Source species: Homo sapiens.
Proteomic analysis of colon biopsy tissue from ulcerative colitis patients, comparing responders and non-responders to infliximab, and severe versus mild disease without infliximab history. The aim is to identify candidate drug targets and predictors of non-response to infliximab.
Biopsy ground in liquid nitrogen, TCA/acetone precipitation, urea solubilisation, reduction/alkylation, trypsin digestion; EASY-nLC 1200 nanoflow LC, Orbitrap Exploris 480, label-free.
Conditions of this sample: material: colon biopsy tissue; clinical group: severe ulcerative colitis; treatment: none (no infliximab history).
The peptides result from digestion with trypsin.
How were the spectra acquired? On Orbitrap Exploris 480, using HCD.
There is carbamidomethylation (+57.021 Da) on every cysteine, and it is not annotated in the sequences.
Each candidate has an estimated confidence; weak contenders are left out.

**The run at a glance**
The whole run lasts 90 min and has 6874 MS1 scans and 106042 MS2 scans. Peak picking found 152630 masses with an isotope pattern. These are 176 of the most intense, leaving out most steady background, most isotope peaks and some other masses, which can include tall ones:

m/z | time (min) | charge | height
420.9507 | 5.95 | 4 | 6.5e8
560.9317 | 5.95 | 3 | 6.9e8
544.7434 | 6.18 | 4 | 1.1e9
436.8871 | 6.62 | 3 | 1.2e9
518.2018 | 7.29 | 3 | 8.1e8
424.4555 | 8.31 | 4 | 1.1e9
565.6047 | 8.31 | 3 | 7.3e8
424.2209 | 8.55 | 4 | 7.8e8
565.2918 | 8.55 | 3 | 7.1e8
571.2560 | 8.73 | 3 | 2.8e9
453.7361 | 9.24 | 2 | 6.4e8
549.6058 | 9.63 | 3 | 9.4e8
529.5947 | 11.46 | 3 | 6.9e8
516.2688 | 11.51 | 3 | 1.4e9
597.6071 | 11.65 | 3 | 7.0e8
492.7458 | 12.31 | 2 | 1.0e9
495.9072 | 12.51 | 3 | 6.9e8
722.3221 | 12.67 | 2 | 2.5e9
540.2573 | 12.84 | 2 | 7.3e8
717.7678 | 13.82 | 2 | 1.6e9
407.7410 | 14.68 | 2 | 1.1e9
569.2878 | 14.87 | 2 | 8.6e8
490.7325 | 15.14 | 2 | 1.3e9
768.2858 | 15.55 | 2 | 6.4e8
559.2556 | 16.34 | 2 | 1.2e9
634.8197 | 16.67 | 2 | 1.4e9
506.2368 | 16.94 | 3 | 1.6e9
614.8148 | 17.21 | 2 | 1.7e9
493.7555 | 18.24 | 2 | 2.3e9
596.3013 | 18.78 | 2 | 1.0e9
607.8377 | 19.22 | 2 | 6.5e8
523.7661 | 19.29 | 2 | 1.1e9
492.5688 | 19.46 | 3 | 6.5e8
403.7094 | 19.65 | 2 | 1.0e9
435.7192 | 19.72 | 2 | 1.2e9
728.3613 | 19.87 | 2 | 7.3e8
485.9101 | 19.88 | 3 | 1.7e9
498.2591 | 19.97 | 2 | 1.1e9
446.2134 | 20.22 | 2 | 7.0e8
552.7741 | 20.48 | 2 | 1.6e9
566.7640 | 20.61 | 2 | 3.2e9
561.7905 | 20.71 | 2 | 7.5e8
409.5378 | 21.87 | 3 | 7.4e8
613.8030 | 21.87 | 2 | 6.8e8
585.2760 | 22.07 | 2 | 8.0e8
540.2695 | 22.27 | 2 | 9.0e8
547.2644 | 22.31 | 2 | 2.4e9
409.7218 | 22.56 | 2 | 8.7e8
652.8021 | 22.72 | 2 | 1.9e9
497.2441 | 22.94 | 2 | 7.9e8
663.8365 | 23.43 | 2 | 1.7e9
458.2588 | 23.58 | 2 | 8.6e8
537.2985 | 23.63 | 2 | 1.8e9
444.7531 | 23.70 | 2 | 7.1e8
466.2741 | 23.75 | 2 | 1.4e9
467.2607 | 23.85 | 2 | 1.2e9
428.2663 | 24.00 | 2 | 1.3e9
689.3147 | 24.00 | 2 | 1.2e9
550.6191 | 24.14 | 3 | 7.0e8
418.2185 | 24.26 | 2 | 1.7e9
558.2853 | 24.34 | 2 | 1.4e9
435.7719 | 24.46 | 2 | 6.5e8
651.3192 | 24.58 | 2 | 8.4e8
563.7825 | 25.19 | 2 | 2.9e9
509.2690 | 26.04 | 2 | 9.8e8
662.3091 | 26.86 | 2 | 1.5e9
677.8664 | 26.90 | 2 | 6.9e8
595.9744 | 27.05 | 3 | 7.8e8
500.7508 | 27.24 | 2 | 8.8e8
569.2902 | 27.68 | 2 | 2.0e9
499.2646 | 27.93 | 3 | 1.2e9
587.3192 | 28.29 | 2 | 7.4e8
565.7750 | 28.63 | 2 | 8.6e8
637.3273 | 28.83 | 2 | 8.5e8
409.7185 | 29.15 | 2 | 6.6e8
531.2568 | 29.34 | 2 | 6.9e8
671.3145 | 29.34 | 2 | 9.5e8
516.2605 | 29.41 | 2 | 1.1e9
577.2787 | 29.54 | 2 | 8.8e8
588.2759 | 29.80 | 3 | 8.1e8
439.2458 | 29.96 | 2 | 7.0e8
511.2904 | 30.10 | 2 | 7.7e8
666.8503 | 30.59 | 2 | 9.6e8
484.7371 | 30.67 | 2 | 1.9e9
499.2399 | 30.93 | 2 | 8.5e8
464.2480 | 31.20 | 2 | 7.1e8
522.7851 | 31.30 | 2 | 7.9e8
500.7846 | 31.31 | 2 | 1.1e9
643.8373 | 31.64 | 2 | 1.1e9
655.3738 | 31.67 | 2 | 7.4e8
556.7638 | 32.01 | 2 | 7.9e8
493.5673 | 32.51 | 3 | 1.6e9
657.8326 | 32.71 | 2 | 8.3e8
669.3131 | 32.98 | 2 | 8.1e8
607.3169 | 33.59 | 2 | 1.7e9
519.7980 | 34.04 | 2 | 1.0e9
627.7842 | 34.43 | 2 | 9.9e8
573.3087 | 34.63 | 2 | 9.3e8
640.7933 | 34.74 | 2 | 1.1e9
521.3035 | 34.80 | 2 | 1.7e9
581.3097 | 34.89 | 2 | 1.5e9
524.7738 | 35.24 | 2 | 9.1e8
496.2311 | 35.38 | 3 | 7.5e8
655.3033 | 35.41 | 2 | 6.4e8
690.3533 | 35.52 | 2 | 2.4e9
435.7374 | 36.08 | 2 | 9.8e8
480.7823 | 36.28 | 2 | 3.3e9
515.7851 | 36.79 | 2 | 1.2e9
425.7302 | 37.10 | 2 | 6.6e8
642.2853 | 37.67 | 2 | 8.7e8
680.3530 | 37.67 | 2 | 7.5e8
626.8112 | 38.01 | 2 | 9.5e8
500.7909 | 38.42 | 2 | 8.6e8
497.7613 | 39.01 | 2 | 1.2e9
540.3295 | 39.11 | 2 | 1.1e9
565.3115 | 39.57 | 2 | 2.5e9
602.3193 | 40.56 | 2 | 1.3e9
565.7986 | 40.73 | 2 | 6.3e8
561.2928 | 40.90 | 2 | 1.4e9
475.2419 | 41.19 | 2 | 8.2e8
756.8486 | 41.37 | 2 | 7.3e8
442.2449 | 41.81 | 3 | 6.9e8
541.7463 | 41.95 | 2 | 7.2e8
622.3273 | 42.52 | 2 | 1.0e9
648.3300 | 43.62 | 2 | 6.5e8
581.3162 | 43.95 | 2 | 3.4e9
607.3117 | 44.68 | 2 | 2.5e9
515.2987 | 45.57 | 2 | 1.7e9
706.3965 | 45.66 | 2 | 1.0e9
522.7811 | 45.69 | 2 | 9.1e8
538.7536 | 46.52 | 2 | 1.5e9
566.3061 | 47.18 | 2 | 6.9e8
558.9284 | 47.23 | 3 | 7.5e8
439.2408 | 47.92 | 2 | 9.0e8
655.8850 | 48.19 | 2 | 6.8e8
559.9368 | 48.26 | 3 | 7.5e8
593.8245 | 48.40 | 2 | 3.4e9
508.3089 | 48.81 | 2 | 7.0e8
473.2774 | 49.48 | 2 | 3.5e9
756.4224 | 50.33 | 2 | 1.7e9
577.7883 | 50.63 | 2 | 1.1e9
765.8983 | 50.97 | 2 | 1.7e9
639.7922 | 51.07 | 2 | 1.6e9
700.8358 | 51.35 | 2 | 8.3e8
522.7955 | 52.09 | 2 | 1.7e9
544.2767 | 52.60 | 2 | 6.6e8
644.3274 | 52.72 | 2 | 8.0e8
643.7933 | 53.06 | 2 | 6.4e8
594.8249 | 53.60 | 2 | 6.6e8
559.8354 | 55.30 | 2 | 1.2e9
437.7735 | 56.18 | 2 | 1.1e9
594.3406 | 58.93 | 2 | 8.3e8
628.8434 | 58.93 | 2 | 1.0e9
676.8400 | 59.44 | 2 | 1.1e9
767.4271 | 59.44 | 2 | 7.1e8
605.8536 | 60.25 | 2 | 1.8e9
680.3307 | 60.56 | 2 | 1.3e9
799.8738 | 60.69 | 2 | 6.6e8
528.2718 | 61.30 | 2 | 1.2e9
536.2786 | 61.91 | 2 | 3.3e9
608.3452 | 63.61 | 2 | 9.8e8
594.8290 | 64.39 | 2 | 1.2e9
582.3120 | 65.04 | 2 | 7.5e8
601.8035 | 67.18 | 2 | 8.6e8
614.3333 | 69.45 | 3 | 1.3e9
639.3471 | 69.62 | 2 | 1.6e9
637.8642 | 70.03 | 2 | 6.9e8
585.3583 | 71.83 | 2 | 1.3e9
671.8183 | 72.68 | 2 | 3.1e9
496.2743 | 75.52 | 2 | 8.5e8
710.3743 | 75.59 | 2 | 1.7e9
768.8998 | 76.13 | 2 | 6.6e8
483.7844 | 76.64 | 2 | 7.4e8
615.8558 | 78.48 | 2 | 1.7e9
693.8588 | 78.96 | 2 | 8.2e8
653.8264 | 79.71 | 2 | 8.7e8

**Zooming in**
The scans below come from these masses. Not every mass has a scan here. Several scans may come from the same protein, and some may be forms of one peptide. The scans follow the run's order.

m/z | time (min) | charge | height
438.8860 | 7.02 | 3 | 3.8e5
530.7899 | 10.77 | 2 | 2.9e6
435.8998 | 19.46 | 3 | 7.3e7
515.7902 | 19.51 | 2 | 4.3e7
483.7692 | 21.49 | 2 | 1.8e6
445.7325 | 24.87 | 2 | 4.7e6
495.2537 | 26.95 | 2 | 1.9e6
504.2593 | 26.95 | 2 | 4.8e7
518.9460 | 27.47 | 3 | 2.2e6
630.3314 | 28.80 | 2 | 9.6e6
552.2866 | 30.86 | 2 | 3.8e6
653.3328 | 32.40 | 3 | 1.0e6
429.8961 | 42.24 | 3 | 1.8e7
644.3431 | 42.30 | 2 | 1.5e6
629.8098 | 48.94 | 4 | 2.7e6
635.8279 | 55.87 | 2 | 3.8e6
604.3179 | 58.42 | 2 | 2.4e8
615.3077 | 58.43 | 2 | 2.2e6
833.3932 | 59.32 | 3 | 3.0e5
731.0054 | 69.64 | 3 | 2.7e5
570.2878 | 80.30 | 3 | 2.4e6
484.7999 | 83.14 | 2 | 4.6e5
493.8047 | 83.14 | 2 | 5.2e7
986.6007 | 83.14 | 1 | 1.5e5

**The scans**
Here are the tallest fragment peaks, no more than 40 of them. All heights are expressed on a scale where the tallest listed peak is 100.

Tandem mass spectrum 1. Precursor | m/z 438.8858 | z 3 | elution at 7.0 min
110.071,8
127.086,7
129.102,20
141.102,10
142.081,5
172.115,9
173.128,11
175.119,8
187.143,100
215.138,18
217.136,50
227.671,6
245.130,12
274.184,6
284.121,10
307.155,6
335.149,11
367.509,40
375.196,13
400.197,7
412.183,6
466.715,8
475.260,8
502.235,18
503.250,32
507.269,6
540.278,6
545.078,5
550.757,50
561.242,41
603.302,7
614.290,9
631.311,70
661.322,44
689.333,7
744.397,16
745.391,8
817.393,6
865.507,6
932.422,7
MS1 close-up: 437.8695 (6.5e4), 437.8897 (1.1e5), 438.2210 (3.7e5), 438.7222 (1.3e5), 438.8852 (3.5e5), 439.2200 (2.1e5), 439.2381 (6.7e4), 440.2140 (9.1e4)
Sequence: TLPADQKPECR (99%)
Source protein: Alpha-ketoglutarate-dependent dioxygenase FTO (FTO, Q9C0B1)
Fragment ions: y1 = 175.119 | a2 = 187.143 | b2 = 215.138 | int(PAD) = 284.121 | y2 = 335.149 | y9^3 = 367.509 | y6-H2O^2 = 400.197 | int(PADQ) = 412.183 | y7^2 = 466.715 | y8^2 = 502.235 | int(PADQK) = 540.278 | y9^2 = 550.757 | y4 = 561.242 | y5 = 689.333 | y6 = 817.393 | y7 = 932.422

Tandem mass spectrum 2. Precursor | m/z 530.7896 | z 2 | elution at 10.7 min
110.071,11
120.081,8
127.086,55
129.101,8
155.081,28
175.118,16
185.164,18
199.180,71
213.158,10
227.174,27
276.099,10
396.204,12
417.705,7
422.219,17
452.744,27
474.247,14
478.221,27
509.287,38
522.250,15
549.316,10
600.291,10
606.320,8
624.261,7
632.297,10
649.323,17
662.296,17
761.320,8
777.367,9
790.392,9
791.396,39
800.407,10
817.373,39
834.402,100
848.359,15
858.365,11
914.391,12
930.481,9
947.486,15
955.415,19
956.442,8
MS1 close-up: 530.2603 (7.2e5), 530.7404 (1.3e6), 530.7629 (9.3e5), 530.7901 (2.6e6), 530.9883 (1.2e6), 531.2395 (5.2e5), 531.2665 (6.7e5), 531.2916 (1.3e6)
Sequence: ILGQK(carb)STDR (85%); none of these (15%)
Source protein: Dihydrolipoyl dehydrogenase, mitochondrial (DLD, P09622)
Fragment ions: y1 = 175.118 | a2 = 199.180 | b2 = 227.174 | y7^2 = 417.705 | y8^2 = 474.247 | y4 = 478.221 | y5-NH3 = 632.297 | y5 = 649.323 | y7-NH3 = 817.373 | y7 = 834.402 | y8 = 947.486

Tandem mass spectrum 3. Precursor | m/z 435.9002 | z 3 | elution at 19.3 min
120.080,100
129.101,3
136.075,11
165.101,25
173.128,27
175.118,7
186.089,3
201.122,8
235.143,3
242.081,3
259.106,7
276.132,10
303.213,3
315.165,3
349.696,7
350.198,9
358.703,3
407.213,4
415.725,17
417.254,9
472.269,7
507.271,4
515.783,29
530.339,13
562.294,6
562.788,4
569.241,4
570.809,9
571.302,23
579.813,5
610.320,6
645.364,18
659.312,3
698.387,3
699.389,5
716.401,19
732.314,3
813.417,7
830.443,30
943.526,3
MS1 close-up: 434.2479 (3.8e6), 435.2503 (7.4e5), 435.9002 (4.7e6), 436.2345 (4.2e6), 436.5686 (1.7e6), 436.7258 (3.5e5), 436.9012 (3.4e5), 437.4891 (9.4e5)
Sequence: FQSLNADINKR (99%)
Source protein: Leukocyte elastase inhibitor (SERPINB1, P30740)
Fragment ions: Imm-F = 120.080 | int(SL-CO) = 173.128 | y1 = 175.118 | int(SL) = 201.122 | b2-NH3 = 259.106 | b2 = 276.132 | y2 = 303.213 | int(SLN) = 315.165 | y6-H2O^2 = 349.696 | y6^2 = 358.703 | y7-NH3^2 = 407.213 | y7^2 = 415.725 | y3 = 417.254 | y8^2 = 472.269 | y9-NH3^2 = 507.271 | y9^2 = 515.783 | y4 = 530.339 | y10-H2O^2 = 570.809 | y10-NH3^2 = 571.302 | y10^2 = 579.813 | y5 = 645.364 | y6-H2O = 698.387 | y6 = 716.401 | y7-NH3 = 813.417 | y7 = 830.443 | y8 = 943.526

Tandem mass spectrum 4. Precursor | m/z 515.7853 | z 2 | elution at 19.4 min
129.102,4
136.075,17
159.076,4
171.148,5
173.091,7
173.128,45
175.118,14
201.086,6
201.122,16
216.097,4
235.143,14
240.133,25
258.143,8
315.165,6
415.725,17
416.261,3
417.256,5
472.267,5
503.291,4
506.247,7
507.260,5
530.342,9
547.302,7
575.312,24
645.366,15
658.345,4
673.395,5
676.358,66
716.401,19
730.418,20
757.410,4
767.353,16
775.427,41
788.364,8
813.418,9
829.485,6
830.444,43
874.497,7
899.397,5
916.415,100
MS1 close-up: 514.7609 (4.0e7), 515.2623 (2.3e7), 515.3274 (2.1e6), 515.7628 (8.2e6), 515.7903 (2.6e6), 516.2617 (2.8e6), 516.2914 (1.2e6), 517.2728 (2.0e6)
Compared with scan 3, this peptide measures about 275.12 Da lighter. The peaks in common include scan 3's y1, y3, y4, y5, y6, y7, y7^2 and y8^2.
Sequence: SLNADINKR (99%)
Source protein: Leukocyte elastase inhibitor (SERPINB1, P30740)
Fragment ions: a2 = 173.128 | y1 = 175.118 | b2 = 201.122 | b3 = 315.165 | y7^2 = 415.725 | y3 = 417.256 | y8^2 = 472.267 | y4 = 530.342 | y5 = 645.366 | y6 = 716.401 | y7-NH3 = 813.418 | y7 = 830.444

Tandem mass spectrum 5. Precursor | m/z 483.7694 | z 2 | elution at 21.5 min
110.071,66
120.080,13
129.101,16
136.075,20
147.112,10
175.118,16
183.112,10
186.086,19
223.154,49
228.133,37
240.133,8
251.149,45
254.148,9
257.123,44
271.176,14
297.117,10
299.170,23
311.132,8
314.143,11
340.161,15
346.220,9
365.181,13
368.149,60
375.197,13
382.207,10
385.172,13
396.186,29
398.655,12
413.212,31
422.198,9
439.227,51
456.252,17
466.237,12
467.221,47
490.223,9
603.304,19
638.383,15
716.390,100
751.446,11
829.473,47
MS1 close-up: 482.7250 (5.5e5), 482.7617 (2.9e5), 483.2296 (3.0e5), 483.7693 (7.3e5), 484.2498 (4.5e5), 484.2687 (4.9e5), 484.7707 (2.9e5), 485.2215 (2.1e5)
Sequence: HLLLDAER (99%)
Source protein: NXPE family member 1 (NXPE1, Q8N323)
Fragment ions: Imm-H = 110.071 | y1 = 175.118 | a2 = 223.154 | b2 = 251.149 | b3-H2O = 346.220 | y3 = 375.197 | y4 = 490.223 | y5 = 603.304 | y6 = 716.390 | y7 = 829.473

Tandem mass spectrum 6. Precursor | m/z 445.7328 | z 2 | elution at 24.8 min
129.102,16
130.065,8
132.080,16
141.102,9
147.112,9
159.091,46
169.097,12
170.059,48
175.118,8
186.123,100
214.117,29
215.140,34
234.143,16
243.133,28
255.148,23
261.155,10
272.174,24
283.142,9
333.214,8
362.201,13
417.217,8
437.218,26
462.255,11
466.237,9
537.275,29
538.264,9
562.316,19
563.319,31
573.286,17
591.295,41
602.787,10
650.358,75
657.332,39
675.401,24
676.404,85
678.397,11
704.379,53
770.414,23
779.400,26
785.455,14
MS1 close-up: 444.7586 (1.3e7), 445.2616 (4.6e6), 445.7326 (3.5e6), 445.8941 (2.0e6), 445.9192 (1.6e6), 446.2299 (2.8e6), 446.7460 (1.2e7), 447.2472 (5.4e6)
Sequence: WLEEVSK (99%)
Source protein: Protein numb homolog (NUMB, P49757)
Fragment ions: y1-H2O = 129.102 | y1 = 147.112 | Imm-W = 159.091 | y2 = 234.143 | a2 = 272.174 | y3 = 333.214 | parent-NH3^2 = 437.218 | y4 = 462.255 | y5-H2O = 573.286 | y5 = 591.295 | b5 = 657.332 | y6 = 704.379

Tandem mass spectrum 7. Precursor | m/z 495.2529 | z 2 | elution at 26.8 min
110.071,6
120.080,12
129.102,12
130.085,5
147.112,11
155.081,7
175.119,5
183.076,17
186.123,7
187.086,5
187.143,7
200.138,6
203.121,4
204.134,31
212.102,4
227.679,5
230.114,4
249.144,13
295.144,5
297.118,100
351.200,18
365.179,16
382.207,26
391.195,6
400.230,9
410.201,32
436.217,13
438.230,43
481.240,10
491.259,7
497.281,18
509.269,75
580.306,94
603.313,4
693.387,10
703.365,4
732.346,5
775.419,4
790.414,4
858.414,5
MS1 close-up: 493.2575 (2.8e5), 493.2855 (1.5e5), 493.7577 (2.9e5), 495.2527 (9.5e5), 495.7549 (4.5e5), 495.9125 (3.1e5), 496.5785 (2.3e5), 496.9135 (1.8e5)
Sequence: (pyro)-EANLAASFGK (75%); none of these (25%)
Source protein: Dihydrolipoyl dehydrogenase, mitochondrial (DLD, P09622), if the peptide is right
Fragment ions: Imm-F = 120.080 | y1-H2O = 129.102 | y1-NH3 = 130.085 | y1 = 147.112 | a2 = 155.081 | b2 = 183.076 | y2-H2O = 186.123 | y2 = 204.134 | int(AAS-H2O) = 212.102 | int(AAS) = 230.114 | b3 = 297.118 | y3 = 351.200 | a4 = 382.207 | b4 = 410.201 | y4 = 438.230 | b5 = 481.240 | y5-H2O = 491.259 | y5 = 509.269 | y6 = 580.306 | y7 = 693.387 | y8-NH3 = 790.414

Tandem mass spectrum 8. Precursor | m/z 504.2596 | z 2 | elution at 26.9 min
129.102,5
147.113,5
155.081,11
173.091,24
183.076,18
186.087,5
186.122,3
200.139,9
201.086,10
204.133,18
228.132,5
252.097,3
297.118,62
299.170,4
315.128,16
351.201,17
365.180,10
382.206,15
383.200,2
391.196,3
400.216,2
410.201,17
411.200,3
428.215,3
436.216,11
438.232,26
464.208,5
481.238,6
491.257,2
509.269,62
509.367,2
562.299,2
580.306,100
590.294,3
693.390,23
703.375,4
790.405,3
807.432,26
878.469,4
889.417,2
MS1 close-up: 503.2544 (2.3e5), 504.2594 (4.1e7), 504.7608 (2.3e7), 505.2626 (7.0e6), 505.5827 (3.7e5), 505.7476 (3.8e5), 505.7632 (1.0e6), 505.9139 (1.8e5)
Sequence: EANLAASFGK (99%)
Source protein: Dihydrolipoyl dehydrogenase, mitochondrial (DLD, P09622)
Fragment ions: y1-H2O = 129.102 | y1 = 147.113 | a2 = 173.091 | b2-H2O = 183.076 | int(AN) = 186.087 | y2-H2O = 186.122 | int(NL-CO) = 200.139 | b2 = 201.086 | y2 = 204.133 | int(NL) = 228.132 | b3-H2O = 297.118 | int(ANL) = 299.170 | b3 = 315.128 | y3 = 351.201 | a4 = 400.216 | b4-H2O = 410.201 | b4 = 428.215 | y4 = 438.232 | b5-H2O = 481.238 | y5-H2O = 491.257 | y5 = 509.269 | y6-H2O = 562.299 | y6 = 580.306 | y7 = 693.390 | y8-NH3 = 790.405 | y8 = 807.432 | y9 = 878.469

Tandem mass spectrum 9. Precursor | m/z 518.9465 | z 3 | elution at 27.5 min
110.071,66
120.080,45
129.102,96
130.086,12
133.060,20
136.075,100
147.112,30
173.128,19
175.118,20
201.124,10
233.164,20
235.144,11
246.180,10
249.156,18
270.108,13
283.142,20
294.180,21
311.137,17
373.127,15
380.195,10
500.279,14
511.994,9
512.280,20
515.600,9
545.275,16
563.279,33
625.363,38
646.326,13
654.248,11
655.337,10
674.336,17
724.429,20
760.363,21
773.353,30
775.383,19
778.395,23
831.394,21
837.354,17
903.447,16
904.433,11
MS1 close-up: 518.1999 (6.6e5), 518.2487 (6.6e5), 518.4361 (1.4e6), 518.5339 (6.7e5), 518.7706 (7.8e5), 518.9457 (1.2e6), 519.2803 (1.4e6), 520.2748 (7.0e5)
Sequence: KMEGVTNAVLHEVK (99%)
Source protein: Alpha-ketoglutarate-dependent dioxygenase FTO (FTO, Q9C0B1)
Fragment ions: Imm-H = 110.071 | y1-H2O = 129.102 | y1-NH3 = 130.086 | y1 = 147.112 | y2 = 246.180 | y4 = 512.280 | b5 = 545.275 | y5 = 625.363 | b6 = 646.326 | b12^2 = 655.337 | y6 = 724.429 | b7 = 760.363 | b8 = 831.394

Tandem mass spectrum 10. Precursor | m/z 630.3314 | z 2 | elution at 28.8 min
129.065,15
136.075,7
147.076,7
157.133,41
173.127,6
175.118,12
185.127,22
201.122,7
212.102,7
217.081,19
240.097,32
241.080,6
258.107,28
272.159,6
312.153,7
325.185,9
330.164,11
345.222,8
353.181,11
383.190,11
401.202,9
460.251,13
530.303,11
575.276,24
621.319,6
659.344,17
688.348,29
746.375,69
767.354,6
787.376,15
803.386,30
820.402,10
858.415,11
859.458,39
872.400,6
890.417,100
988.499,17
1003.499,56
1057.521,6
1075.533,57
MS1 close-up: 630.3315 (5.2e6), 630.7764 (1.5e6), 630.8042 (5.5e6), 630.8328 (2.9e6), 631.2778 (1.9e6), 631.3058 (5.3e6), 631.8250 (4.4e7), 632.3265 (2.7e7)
Sequence: ALSELSEQNLR (99%)
Source protein: BICD family-like cargo adapter 2 (BICDL2, A1A5D9)
Fragment ions: a2 = 157.133 | int(LS-CO) = 173.127 | y1 = 175.118 | b2 = 185.127 | int(LS) = 201.122 | int(SE) = 217.081 | b3 = 272.159 | int(LSE-H2O) = 312.153 | int(LSE) = 330.164 | b4-H2O = 383.190 | b4 = 401.202 | y4 = 530.303 | parent-H2O^2 = 621.319 | y5 = 659.344 | y6 = 746.375 | b8 = 858.415 | y7 = 859.458 | y8 = 988.499 | y9-H2O = 1057.521 | y9 = 1075.533
Probable co-eluting peptide: EQISDIDDAVR, 2+, precursor 630.80. Ions: b2 = 258.107 | y3 = 345.222 | y4 = 460.251 | y5 = 575.276 | y7 = 803.386 | y8 = 890.417 | y9 = 1003.499

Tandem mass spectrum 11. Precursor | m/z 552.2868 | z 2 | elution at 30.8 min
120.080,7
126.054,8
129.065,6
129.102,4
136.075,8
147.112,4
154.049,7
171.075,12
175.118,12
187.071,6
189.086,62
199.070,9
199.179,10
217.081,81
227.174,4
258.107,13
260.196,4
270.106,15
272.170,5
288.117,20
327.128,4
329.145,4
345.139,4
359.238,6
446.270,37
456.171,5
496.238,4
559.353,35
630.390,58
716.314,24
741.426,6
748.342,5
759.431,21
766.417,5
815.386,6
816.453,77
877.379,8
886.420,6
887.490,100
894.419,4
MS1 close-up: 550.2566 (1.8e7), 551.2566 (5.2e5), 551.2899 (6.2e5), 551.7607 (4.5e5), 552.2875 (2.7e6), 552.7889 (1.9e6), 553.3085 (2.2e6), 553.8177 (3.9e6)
Sequence: SEAGEALSALR (99%)
Source protein: BICD family-like cargo adapter 2 (BICDL2, A1A5D9)
Fragment ions: int(AG) = 129.065 | y1 = 175.118 | int(GE) = 187.071 | a2 = 189.086 | b2-H2O = 199.070 | b2 = 217.081 | int(EAG) = 258.107 | b3-H2O = 270.106 | b3 = 288.117 | b4-H2O = 327.128 | int(AGEA) = 329.145 | b4 = 345.139 | y3 = 359.238 | y4 = 446.270 | b5-H2O = 456.171 | y5 = 559.353 | y6 = 630.390 | y7-H2O = 741.426 | y7 = 759.431 | y8 = 816.453 | y9 = 887.490

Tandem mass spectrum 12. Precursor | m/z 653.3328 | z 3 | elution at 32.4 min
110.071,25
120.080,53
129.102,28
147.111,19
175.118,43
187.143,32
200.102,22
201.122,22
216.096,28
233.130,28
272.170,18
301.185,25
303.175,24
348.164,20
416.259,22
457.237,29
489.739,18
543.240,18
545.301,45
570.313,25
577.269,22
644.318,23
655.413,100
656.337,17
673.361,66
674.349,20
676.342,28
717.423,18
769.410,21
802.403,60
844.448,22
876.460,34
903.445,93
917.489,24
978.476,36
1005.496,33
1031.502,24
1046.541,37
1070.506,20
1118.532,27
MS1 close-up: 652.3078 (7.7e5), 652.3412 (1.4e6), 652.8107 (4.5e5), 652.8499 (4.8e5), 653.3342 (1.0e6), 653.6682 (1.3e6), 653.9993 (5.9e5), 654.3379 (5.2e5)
Sequence: LSQQLAQASQTEQELQR (99%)
Source protein: BICD family-like cargo adapter 2 (BICDL2, A1A5D9)
Fragment ions: y1 = 175.118 | int(AQ) = 200.102 | b2 = 201.122 | int(SQ) = 216.096 | a3 = 301.185 | y2 = 303.175 | y3 = 416.259 | b4 = 457.237 | y4 = 545.301 | b5 = 570.313 | y5-NH3 = 656.337 | y5 = 673.361 | b7 = 769.410 | y6 = 802.403 | y7 = 903.445 | y8 = 1031.502 | y9 = 1118.532

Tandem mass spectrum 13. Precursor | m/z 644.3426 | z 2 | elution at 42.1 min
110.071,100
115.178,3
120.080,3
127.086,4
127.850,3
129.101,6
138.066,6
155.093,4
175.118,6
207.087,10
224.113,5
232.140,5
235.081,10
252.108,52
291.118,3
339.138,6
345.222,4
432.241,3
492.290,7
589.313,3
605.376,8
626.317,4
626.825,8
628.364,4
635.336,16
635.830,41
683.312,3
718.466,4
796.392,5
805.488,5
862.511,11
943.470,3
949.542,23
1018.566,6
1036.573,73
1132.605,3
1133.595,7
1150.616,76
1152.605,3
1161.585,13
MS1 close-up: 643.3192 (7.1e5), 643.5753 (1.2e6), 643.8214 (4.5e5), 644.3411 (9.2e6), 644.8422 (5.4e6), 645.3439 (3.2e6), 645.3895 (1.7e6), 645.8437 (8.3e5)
Sequence: HNSSGSILFLGR (99%)
Source protein: Leukocyte elastase inhibitor (SERPINB1, P30740)
Fragment ions: Imm-H = 110.071 | Imm-F = 120.080 | y1 = 175.118 | a2 = 224.113 | y2 = 232.140 | b2-NH3 = 235.081 | b2 = 252.108 | b3 = 339.138 | y3 = 345.222 | y4 = 492.290 | y5 = 605.376 | parent-H2O^2 = 635.336 | parent-NH3^2 = 635.830 | b7 = 683.312 | y6 = 718.466 | b8 = 796.392 | y7 = 805.488 | y8 = 862.511 | b9 = 943.470 | y9 = 949.542 | y10-H2O = 1018.566 | y10 = 1036.573 | y11-H2O = 1132.605 | y11-NH3 = 1133.595 | y11 = 1150.616

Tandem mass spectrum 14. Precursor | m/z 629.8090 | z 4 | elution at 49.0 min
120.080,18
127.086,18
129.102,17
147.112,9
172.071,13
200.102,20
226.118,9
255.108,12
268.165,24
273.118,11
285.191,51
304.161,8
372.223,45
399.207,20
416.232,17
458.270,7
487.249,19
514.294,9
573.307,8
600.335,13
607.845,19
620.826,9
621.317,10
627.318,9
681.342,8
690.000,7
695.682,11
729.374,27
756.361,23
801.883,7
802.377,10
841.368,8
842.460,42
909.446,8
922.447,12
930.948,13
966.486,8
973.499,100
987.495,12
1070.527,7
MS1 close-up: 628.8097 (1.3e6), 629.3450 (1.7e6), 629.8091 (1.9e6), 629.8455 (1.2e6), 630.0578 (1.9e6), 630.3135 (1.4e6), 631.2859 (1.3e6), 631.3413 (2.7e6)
Sequence: GNTAAQLSK(carb)TFHFNTVEEVHSR (35%); none of these (65%)
Source protein: Leukocyte elastase inhibitor (SERPINB1, P30740), if the peptide is right
Fragment ions: Imm-F = 120.080 | b2 = 172.071 | b3-H2O = 255.108 | b3 = 273.118 | int(LSK(carb)) = 372.223 | y3 = 399.207 | y5 = 627.318 | y6 = 756.361 | y13^2 = 801.883 | y15^2 = 930.948 | y16^2 = 987.495 | y9 = 1070.527

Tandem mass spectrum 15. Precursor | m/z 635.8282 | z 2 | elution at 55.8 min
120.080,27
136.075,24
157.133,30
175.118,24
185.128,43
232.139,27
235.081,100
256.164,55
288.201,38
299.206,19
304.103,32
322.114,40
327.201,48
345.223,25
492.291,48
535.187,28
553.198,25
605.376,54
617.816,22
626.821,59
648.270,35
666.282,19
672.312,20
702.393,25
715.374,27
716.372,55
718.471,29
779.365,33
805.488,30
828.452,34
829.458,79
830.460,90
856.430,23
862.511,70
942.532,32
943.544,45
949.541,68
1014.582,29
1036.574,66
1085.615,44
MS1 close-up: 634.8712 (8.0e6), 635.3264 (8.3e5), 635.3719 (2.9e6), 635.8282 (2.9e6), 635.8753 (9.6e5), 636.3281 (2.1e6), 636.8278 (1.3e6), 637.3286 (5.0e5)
Against scan 13, the neutral mass is about 17.03 Da lighter. Recurring here: scan 13's y2, y3, y4, y5, y7, y8, y9 and y10. Moved by the same mass: scan 13's b2 to 235.081, b3 to 322.114, b7 to 666.282, b8 to 779.365.
Sequence: HN(-nh3)SSGSILFLGR (75%); none of these (25%)
Source protein: Leukocyte elastase inhibitor (SERPINB1, P30740), if the peptide is right
Fragment ions: Imm-F = 120.080 | y1 = 175.118 | y2 = 232.139 | b2 = 235.081 | b3-H2O = 304.103 | b3 = 322.114 | y3 = 345.223 | y4 = 492.291 | b6-H2O = 535.187 | b6 = 553.198 | y5 = 605.376 | parent-H2O^2 = 626.821 | b7-H2O = 648.270 | b7 = 666.282 | b8 = 779.365 | y7 = 805.488 | y8 = 862.511 | y9 = 949.541 | y10 = 1036.574

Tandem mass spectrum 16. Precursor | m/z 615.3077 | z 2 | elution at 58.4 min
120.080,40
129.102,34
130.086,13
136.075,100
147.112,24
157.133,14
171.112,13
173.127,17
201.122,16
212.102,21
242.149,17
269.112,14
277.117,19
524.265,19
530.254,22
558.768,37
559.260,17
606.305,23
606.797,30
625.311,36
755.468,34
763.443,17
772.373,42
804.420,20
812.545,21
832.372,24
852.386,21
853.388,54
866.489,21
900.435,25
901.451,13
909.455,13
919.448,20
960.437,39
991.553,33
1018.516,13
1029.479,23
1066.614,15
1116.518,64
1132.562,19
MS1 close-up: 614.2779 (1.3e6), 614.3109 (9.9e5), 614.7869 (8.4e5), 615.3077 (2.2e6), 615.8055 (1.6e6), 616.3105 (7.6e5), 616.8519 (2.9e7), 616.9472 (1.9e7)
Sequence: LGVQDLFNSSK and a sodium ion in place of a proton (+21.982 Da), position not fixed by the fragments (90%)
Source protein: Leukocyte elastase inhibitor (SERPINB1, P30740)
Fragment ions: Imm-F = 120.080 | y1-H2O = 129.102 | y1-NH3 = 130.086 | y1 = 147.112 | b2 = 171.112 | y9^2 = 530.254 | y10^2 = 558.768 | parent-H2O^2 = 606.305 | parent-NH3^2 = 606.797 | y7 = 832.372 | b8 = 909.455 | y8 = 960.437 | y10 = 1116.518

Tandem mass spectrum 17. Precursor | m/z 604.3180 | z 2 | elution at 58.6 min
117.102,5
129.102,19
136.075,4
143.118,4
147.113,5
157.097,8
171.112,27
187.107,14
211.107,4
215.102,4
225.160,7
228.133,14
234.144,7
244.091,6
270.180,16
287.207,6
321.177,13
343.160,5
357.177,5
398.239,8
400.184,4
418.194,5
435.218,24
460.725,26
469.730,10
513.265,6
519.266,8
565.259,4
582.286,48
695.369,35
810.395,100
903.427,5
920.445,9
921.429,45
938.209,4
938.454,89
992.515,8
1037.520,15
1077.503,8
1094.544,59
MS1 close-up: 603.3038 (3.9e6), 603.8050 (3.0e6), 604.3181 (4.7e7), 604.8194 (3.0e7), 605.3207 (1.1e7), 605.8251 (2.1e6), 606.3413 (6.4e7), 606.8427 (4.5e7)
Compared with scan 16, this peptide measures about 21.98 Da lighter. Shared peaks include scan 16's b2 and y1. Shifted by that mass, divided by the ion's charge: scan 16's y7 to 810.395, y8 to 938.454, y9^2 to 519.266, y10 to 1094.544.
Sequence: LGVQDLFNSSK (99%)
Source protein: Leukocyte elastase inhibitor (SERPINB1, P30740)
Fragment ions: y1-H2O = 129.102 | a2 = 143.118 | y1 = 147.113 | int(GV) = 157.097 | b2 = 171.112 | int(VQ) = 228.133 | y2 = 234.144 | int(QD) = 244.091 | b3 = 270.180 | y3 = 321.177 | int(VQD) = 343.160 | int(QDL) = 357.177 | b4 = 398.239 | int(GVQD) = 400.184 | y4-NH3 = 418.194 | y4 = 435.218 | y8-H2O^2 = 460.725 | y8^2 = 469.730 | b5 = 513.265 | y9^2 = 519.266 | y5-NH3 = 565.259 | y5 = 582.286 | y6 = 695.369 | y7 = 810.395 | y8-H2O = 920.445 | y8-NH3 = 921.429 | y8 = 938.454 | y9 = 1037.520 | y10 = 1094.544

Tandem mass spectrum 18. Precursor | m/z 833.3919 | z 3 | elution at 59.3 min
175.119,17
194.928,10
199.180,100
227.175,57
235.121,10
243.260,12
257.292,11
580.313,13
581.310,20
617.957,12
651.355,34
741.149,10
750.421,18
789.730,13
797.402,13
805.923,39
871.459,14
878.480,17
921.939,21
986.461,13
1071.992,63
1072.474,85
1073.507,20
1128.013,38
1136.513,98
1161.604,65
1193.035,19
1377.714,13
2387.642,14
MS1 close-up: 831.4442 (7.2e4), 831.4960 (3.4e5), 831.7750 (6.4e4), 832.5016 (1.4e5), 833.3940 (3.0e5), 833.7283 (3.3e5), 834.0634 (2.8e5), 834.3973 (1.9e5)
Sequence: LLEGDECAPHSQPWQVALYER (99%)
Source protein: Kallikrein-15 (KLK15, Q9H2R5)
Fragment ions: y1 = 175.119 | a2 = 199.180 | b2 = 227.175 | int(PH) = 235.121 | y4 = 580.313 | y9^2 = 581.310 | y5 = 651.355 | y6 = 750.421 | y13-NH3^2 = 797.402 | y13^2 = 805.923 | y7 = 878.480 | y18^2 = 1071.992 | y19-NH3^2 = 1128.013 | y19^2 = 1136.513 | y9 = 1161.604 | y20^2 = 1193.035

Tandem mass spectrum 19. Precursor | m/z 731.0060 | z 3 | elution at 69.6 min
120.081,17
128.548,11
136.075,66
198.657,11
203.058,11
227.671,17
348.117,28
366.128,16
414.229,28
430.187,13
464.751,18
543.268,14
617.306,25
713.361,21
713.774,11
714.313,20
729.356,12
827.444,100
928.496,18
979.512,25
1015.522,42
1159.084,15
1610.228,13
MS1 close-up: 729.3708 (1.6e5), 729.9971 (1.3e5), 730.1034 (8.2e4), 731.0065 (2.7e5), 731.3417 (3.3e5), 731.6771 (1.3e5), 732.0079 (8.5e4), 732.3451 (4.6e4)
Sequence: DSYYMTSSQLSTPLQQWR (90%)
Source protein: Immunoglobulin delta heavy chain (P0DOX3) (or a close relative)
Fragment ions: Imm-Y = 136.075 | b3-H2O = 348.117 | b3 = 366.128 | y6^2 = 414.229 | y7^2 = 464.751 | y4 = 617.306 | y5-NH3 = 713.361 | y6 = 827.444 | y7 = 928.496 | y8 = 1015.522

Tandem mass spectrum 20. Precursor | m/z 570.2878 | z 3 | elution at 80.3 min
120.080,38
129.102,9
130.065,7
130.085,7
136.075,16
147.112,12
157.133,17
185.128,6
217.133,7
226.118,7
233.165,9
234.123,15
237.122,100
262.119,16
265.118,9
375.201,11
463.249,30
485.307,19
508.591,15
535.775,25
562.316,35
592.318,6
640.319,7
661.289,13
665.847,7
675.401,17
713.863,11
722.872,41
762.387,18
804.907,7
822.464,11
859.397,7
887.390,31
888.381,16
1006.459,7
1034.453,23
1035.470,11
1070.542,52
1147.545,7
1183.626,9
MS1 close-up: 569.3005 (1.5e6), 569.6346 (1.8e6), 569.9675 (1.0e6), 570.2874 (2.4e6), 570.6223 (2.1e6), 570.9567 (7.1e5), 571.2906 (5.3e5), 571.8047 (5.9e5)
Sequence: TYNFLPEFLVSTQK + a sodium ion in place of a proton (+21.982 Da) (site open) (90%)
Source protein: Leukocyte elastase inhibitor (SERPINB1, P30740)
Fragment ions: Imm-F = 120.080 | y1-H2O = 129.102 | y1-NH3 = 130.085 | Imm-Y = 136.075 | y1 = 147.112 | int(NF-CO) = 234.123 | a2 = 237.122 | int(NF) = 262.119 | b2 = 265.118 | int(NFL) = 375.201 | y4 = 463.249 | y9^2 = 535.775 | y5 = 562.316 | y10^2 = 592.318 | y11^2 = 665.847 | y6 = 675.401 | y12-H2O^2 = 713.863 | y12^2 = 722.872 | y7 = 822.464 | a7 = 859.397 | b7 = 887.390 | a8 = 1006.459 | b8 = 1034.453 | y9 = 1070.542 | b9 = 1147.545 | y10 = 1183.626

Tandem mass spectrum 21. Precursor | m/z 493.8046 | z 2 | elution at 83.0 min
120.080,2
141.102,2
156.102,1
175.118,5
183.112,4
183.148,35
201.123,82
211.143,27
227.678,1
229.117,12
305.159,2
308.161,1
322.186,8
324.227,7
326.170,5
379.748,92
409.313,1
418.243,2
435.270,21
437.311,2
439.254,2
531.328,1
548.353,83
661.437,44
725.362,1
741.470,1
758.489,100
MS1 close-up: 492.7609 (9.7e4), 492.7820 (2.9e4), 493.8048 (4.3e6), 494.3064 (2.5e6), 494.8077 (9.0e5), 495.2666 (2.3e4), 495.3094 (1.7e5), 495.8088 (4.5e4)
Sequence: DLPLLLFR (99%)
Source protein: D-3-phosphoglycerate dehydrogenase (PHGDH, O43175)
Fragment ions: Imm-F = 120.080 | y1 = 175.118 | int(LP-CO) = 183.148 | a2 = 201.123 | int(LP) = 211.143 | b2 = 229.117 | y2-NH3 = 305.159 | b3-H2O = 308.161 | y2 = 322.186 | int(LPL) = 324.227 | b3 = 326.170 | y6^2 = 379.748 | y3-NH3 = 418.243 | y3 = 435.270 | int(LPLL) = 437.311 | b4 = 439.254 | y4-NH3 = 531.328 | y4 = 548.353 | y5 = 661.437 | y6 = 758.489

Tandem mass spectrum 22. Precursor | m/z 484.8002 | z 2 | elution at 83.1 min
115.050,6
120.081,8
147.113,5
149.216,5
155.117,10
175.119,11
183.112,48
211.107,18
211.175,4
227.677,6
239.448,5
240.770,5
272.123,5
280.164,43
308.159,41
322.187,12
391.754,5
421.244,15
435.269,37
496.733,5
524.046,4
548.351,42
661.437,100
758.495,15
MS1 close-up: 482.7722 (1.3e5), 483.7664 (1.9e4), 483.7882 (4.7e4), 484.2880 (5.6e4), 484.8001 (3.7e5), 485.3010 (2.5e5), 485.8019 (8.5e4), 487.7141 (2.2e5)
Relative to scan 21, the neutral mass is about 18.01 Da lighter. The peaks in common include scan 21's y1, y2, y3, y4, y5 and y6. Shifted by that mass: scan 21's b2 to 211.107, b3 to 308.159, b4 to 421.244.
Sequence: D(-h2o)LPLLLFR (90%)
Source protein: D-3-phosphoglycerate dehydrogenase (PHGDH, O43175)
Fragment ions: Imm-F = 120.081 | y1 = 175.119 | a2 = 183.112 | b2 = 211.107 | a3 = 280.164 | b3 = 308.159 | y2 = 322.187 | b4 = 421.244 | y3 = 435.269 | y4 = 548.351 | y5 = 661.437 | y6 = 758.495

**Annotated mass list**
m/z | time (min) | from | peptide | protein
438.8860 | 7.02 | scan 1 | TLPADQKPECR | FTO
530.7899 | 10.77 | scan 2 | ILGQK(carb)STDR | DLD
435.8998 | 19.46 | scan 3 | FQSLNADINKR | SERPINB1
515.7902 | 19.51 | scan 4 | SLNADINKR | SERPINB1
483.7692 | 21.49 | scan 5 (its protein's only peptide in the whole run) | HLLLDAER | NXPE1 (rests on one peptide)
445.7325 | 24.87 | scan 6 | WLEEVSK | NUMB
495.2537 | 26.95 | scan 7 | (pyro)-EANLAASFGK (uncertain) | DLD, if the peptide is right
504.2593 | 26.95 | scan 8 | EANLAASFGK | DLD
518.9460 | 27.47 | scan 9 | KMEGVTNAVLHEVK | FTO
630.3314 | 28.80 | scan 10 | ALSELSEQNLR | BICDL2
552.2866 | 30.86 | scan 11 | SEAGEALSALR | BICDL2
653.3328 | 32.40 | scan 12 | LSQQLAQASQTEQELQR | BICDL2
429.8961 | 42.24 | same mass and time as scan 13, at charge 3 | HNSSGSILFLGR | SERPINB1
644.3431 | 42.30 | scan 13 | HNSSGSILFLGR | SERPINB1
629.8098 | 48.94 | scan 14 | GNTAAQLSK(carb)TFHFNTVEEVHSR (only a guess) | SERPINB1, if the peptide is right
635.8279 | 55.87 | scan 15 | HN(-nh3)SSGSILFLGR (uncertain) | SERPINB1, if the peptide is right
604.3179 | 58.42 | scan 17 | LGVQDLFNSSK | SERPINB1
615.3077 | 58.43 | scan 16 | LGVQDLFNSSK with a sodium ion in place of a proton (+21.982 Da); the site is not settled | SERPINB1
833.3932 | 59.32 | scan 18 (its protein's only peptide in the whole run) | LLEGDECAPHSQPWQVALYER | KLK15 (rests on one peptide)
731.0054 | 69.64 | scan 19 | DSYYMTSSQLSTPLQQWR | Immunoglobulin delta heavy chain (P0DOX3) (or a close relative)
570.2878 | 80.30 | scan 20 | TYNFLPEFLVSTQK with a sodium ion in place of a proton (+21.982 Da) (unlocalised) | SERPINB1
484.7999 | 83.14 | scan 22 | D(-h2o)LPLLLFR | PHGDH
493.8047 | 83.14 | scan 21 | DLPLLLFR | PHGDH
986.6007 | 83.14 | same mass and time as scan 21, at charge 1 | DLPLLLFR | PHGDH

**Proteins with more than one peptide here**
- Scans 1 and 9: 2 peptides of Alpha-ketoglutarate-dependent dioxygenase FTO (FTO, Q9C0B1). These scans cover residues 409-422 and 463-473 of its 505 residues.
- Scans 2 and 8: 2 peptides of Dihydrolipoyl dehydrogenase, mitochondrial (DLD, P09622). These scans cover residues 441-449 and 496-505 of its 509 residues. Scan 7 may belong here too.
- Scans 3, 4, 13, 16, 17 and 20: 5 peptides of Leukocyte elastase inhibitor (SERPINB1, P30740). These scans cover residues 70-80, 97-110, 291-301 and 364-375 of its 379 residues. Scans 14 and 15 may belong here too.
- Scans 10, 11 and 12: 3 peptides of BICD family-like cargo adapter 2 (BICDL2, A1A5D9). These scans cover residues 149-176 and 260-270 of its 508 residues.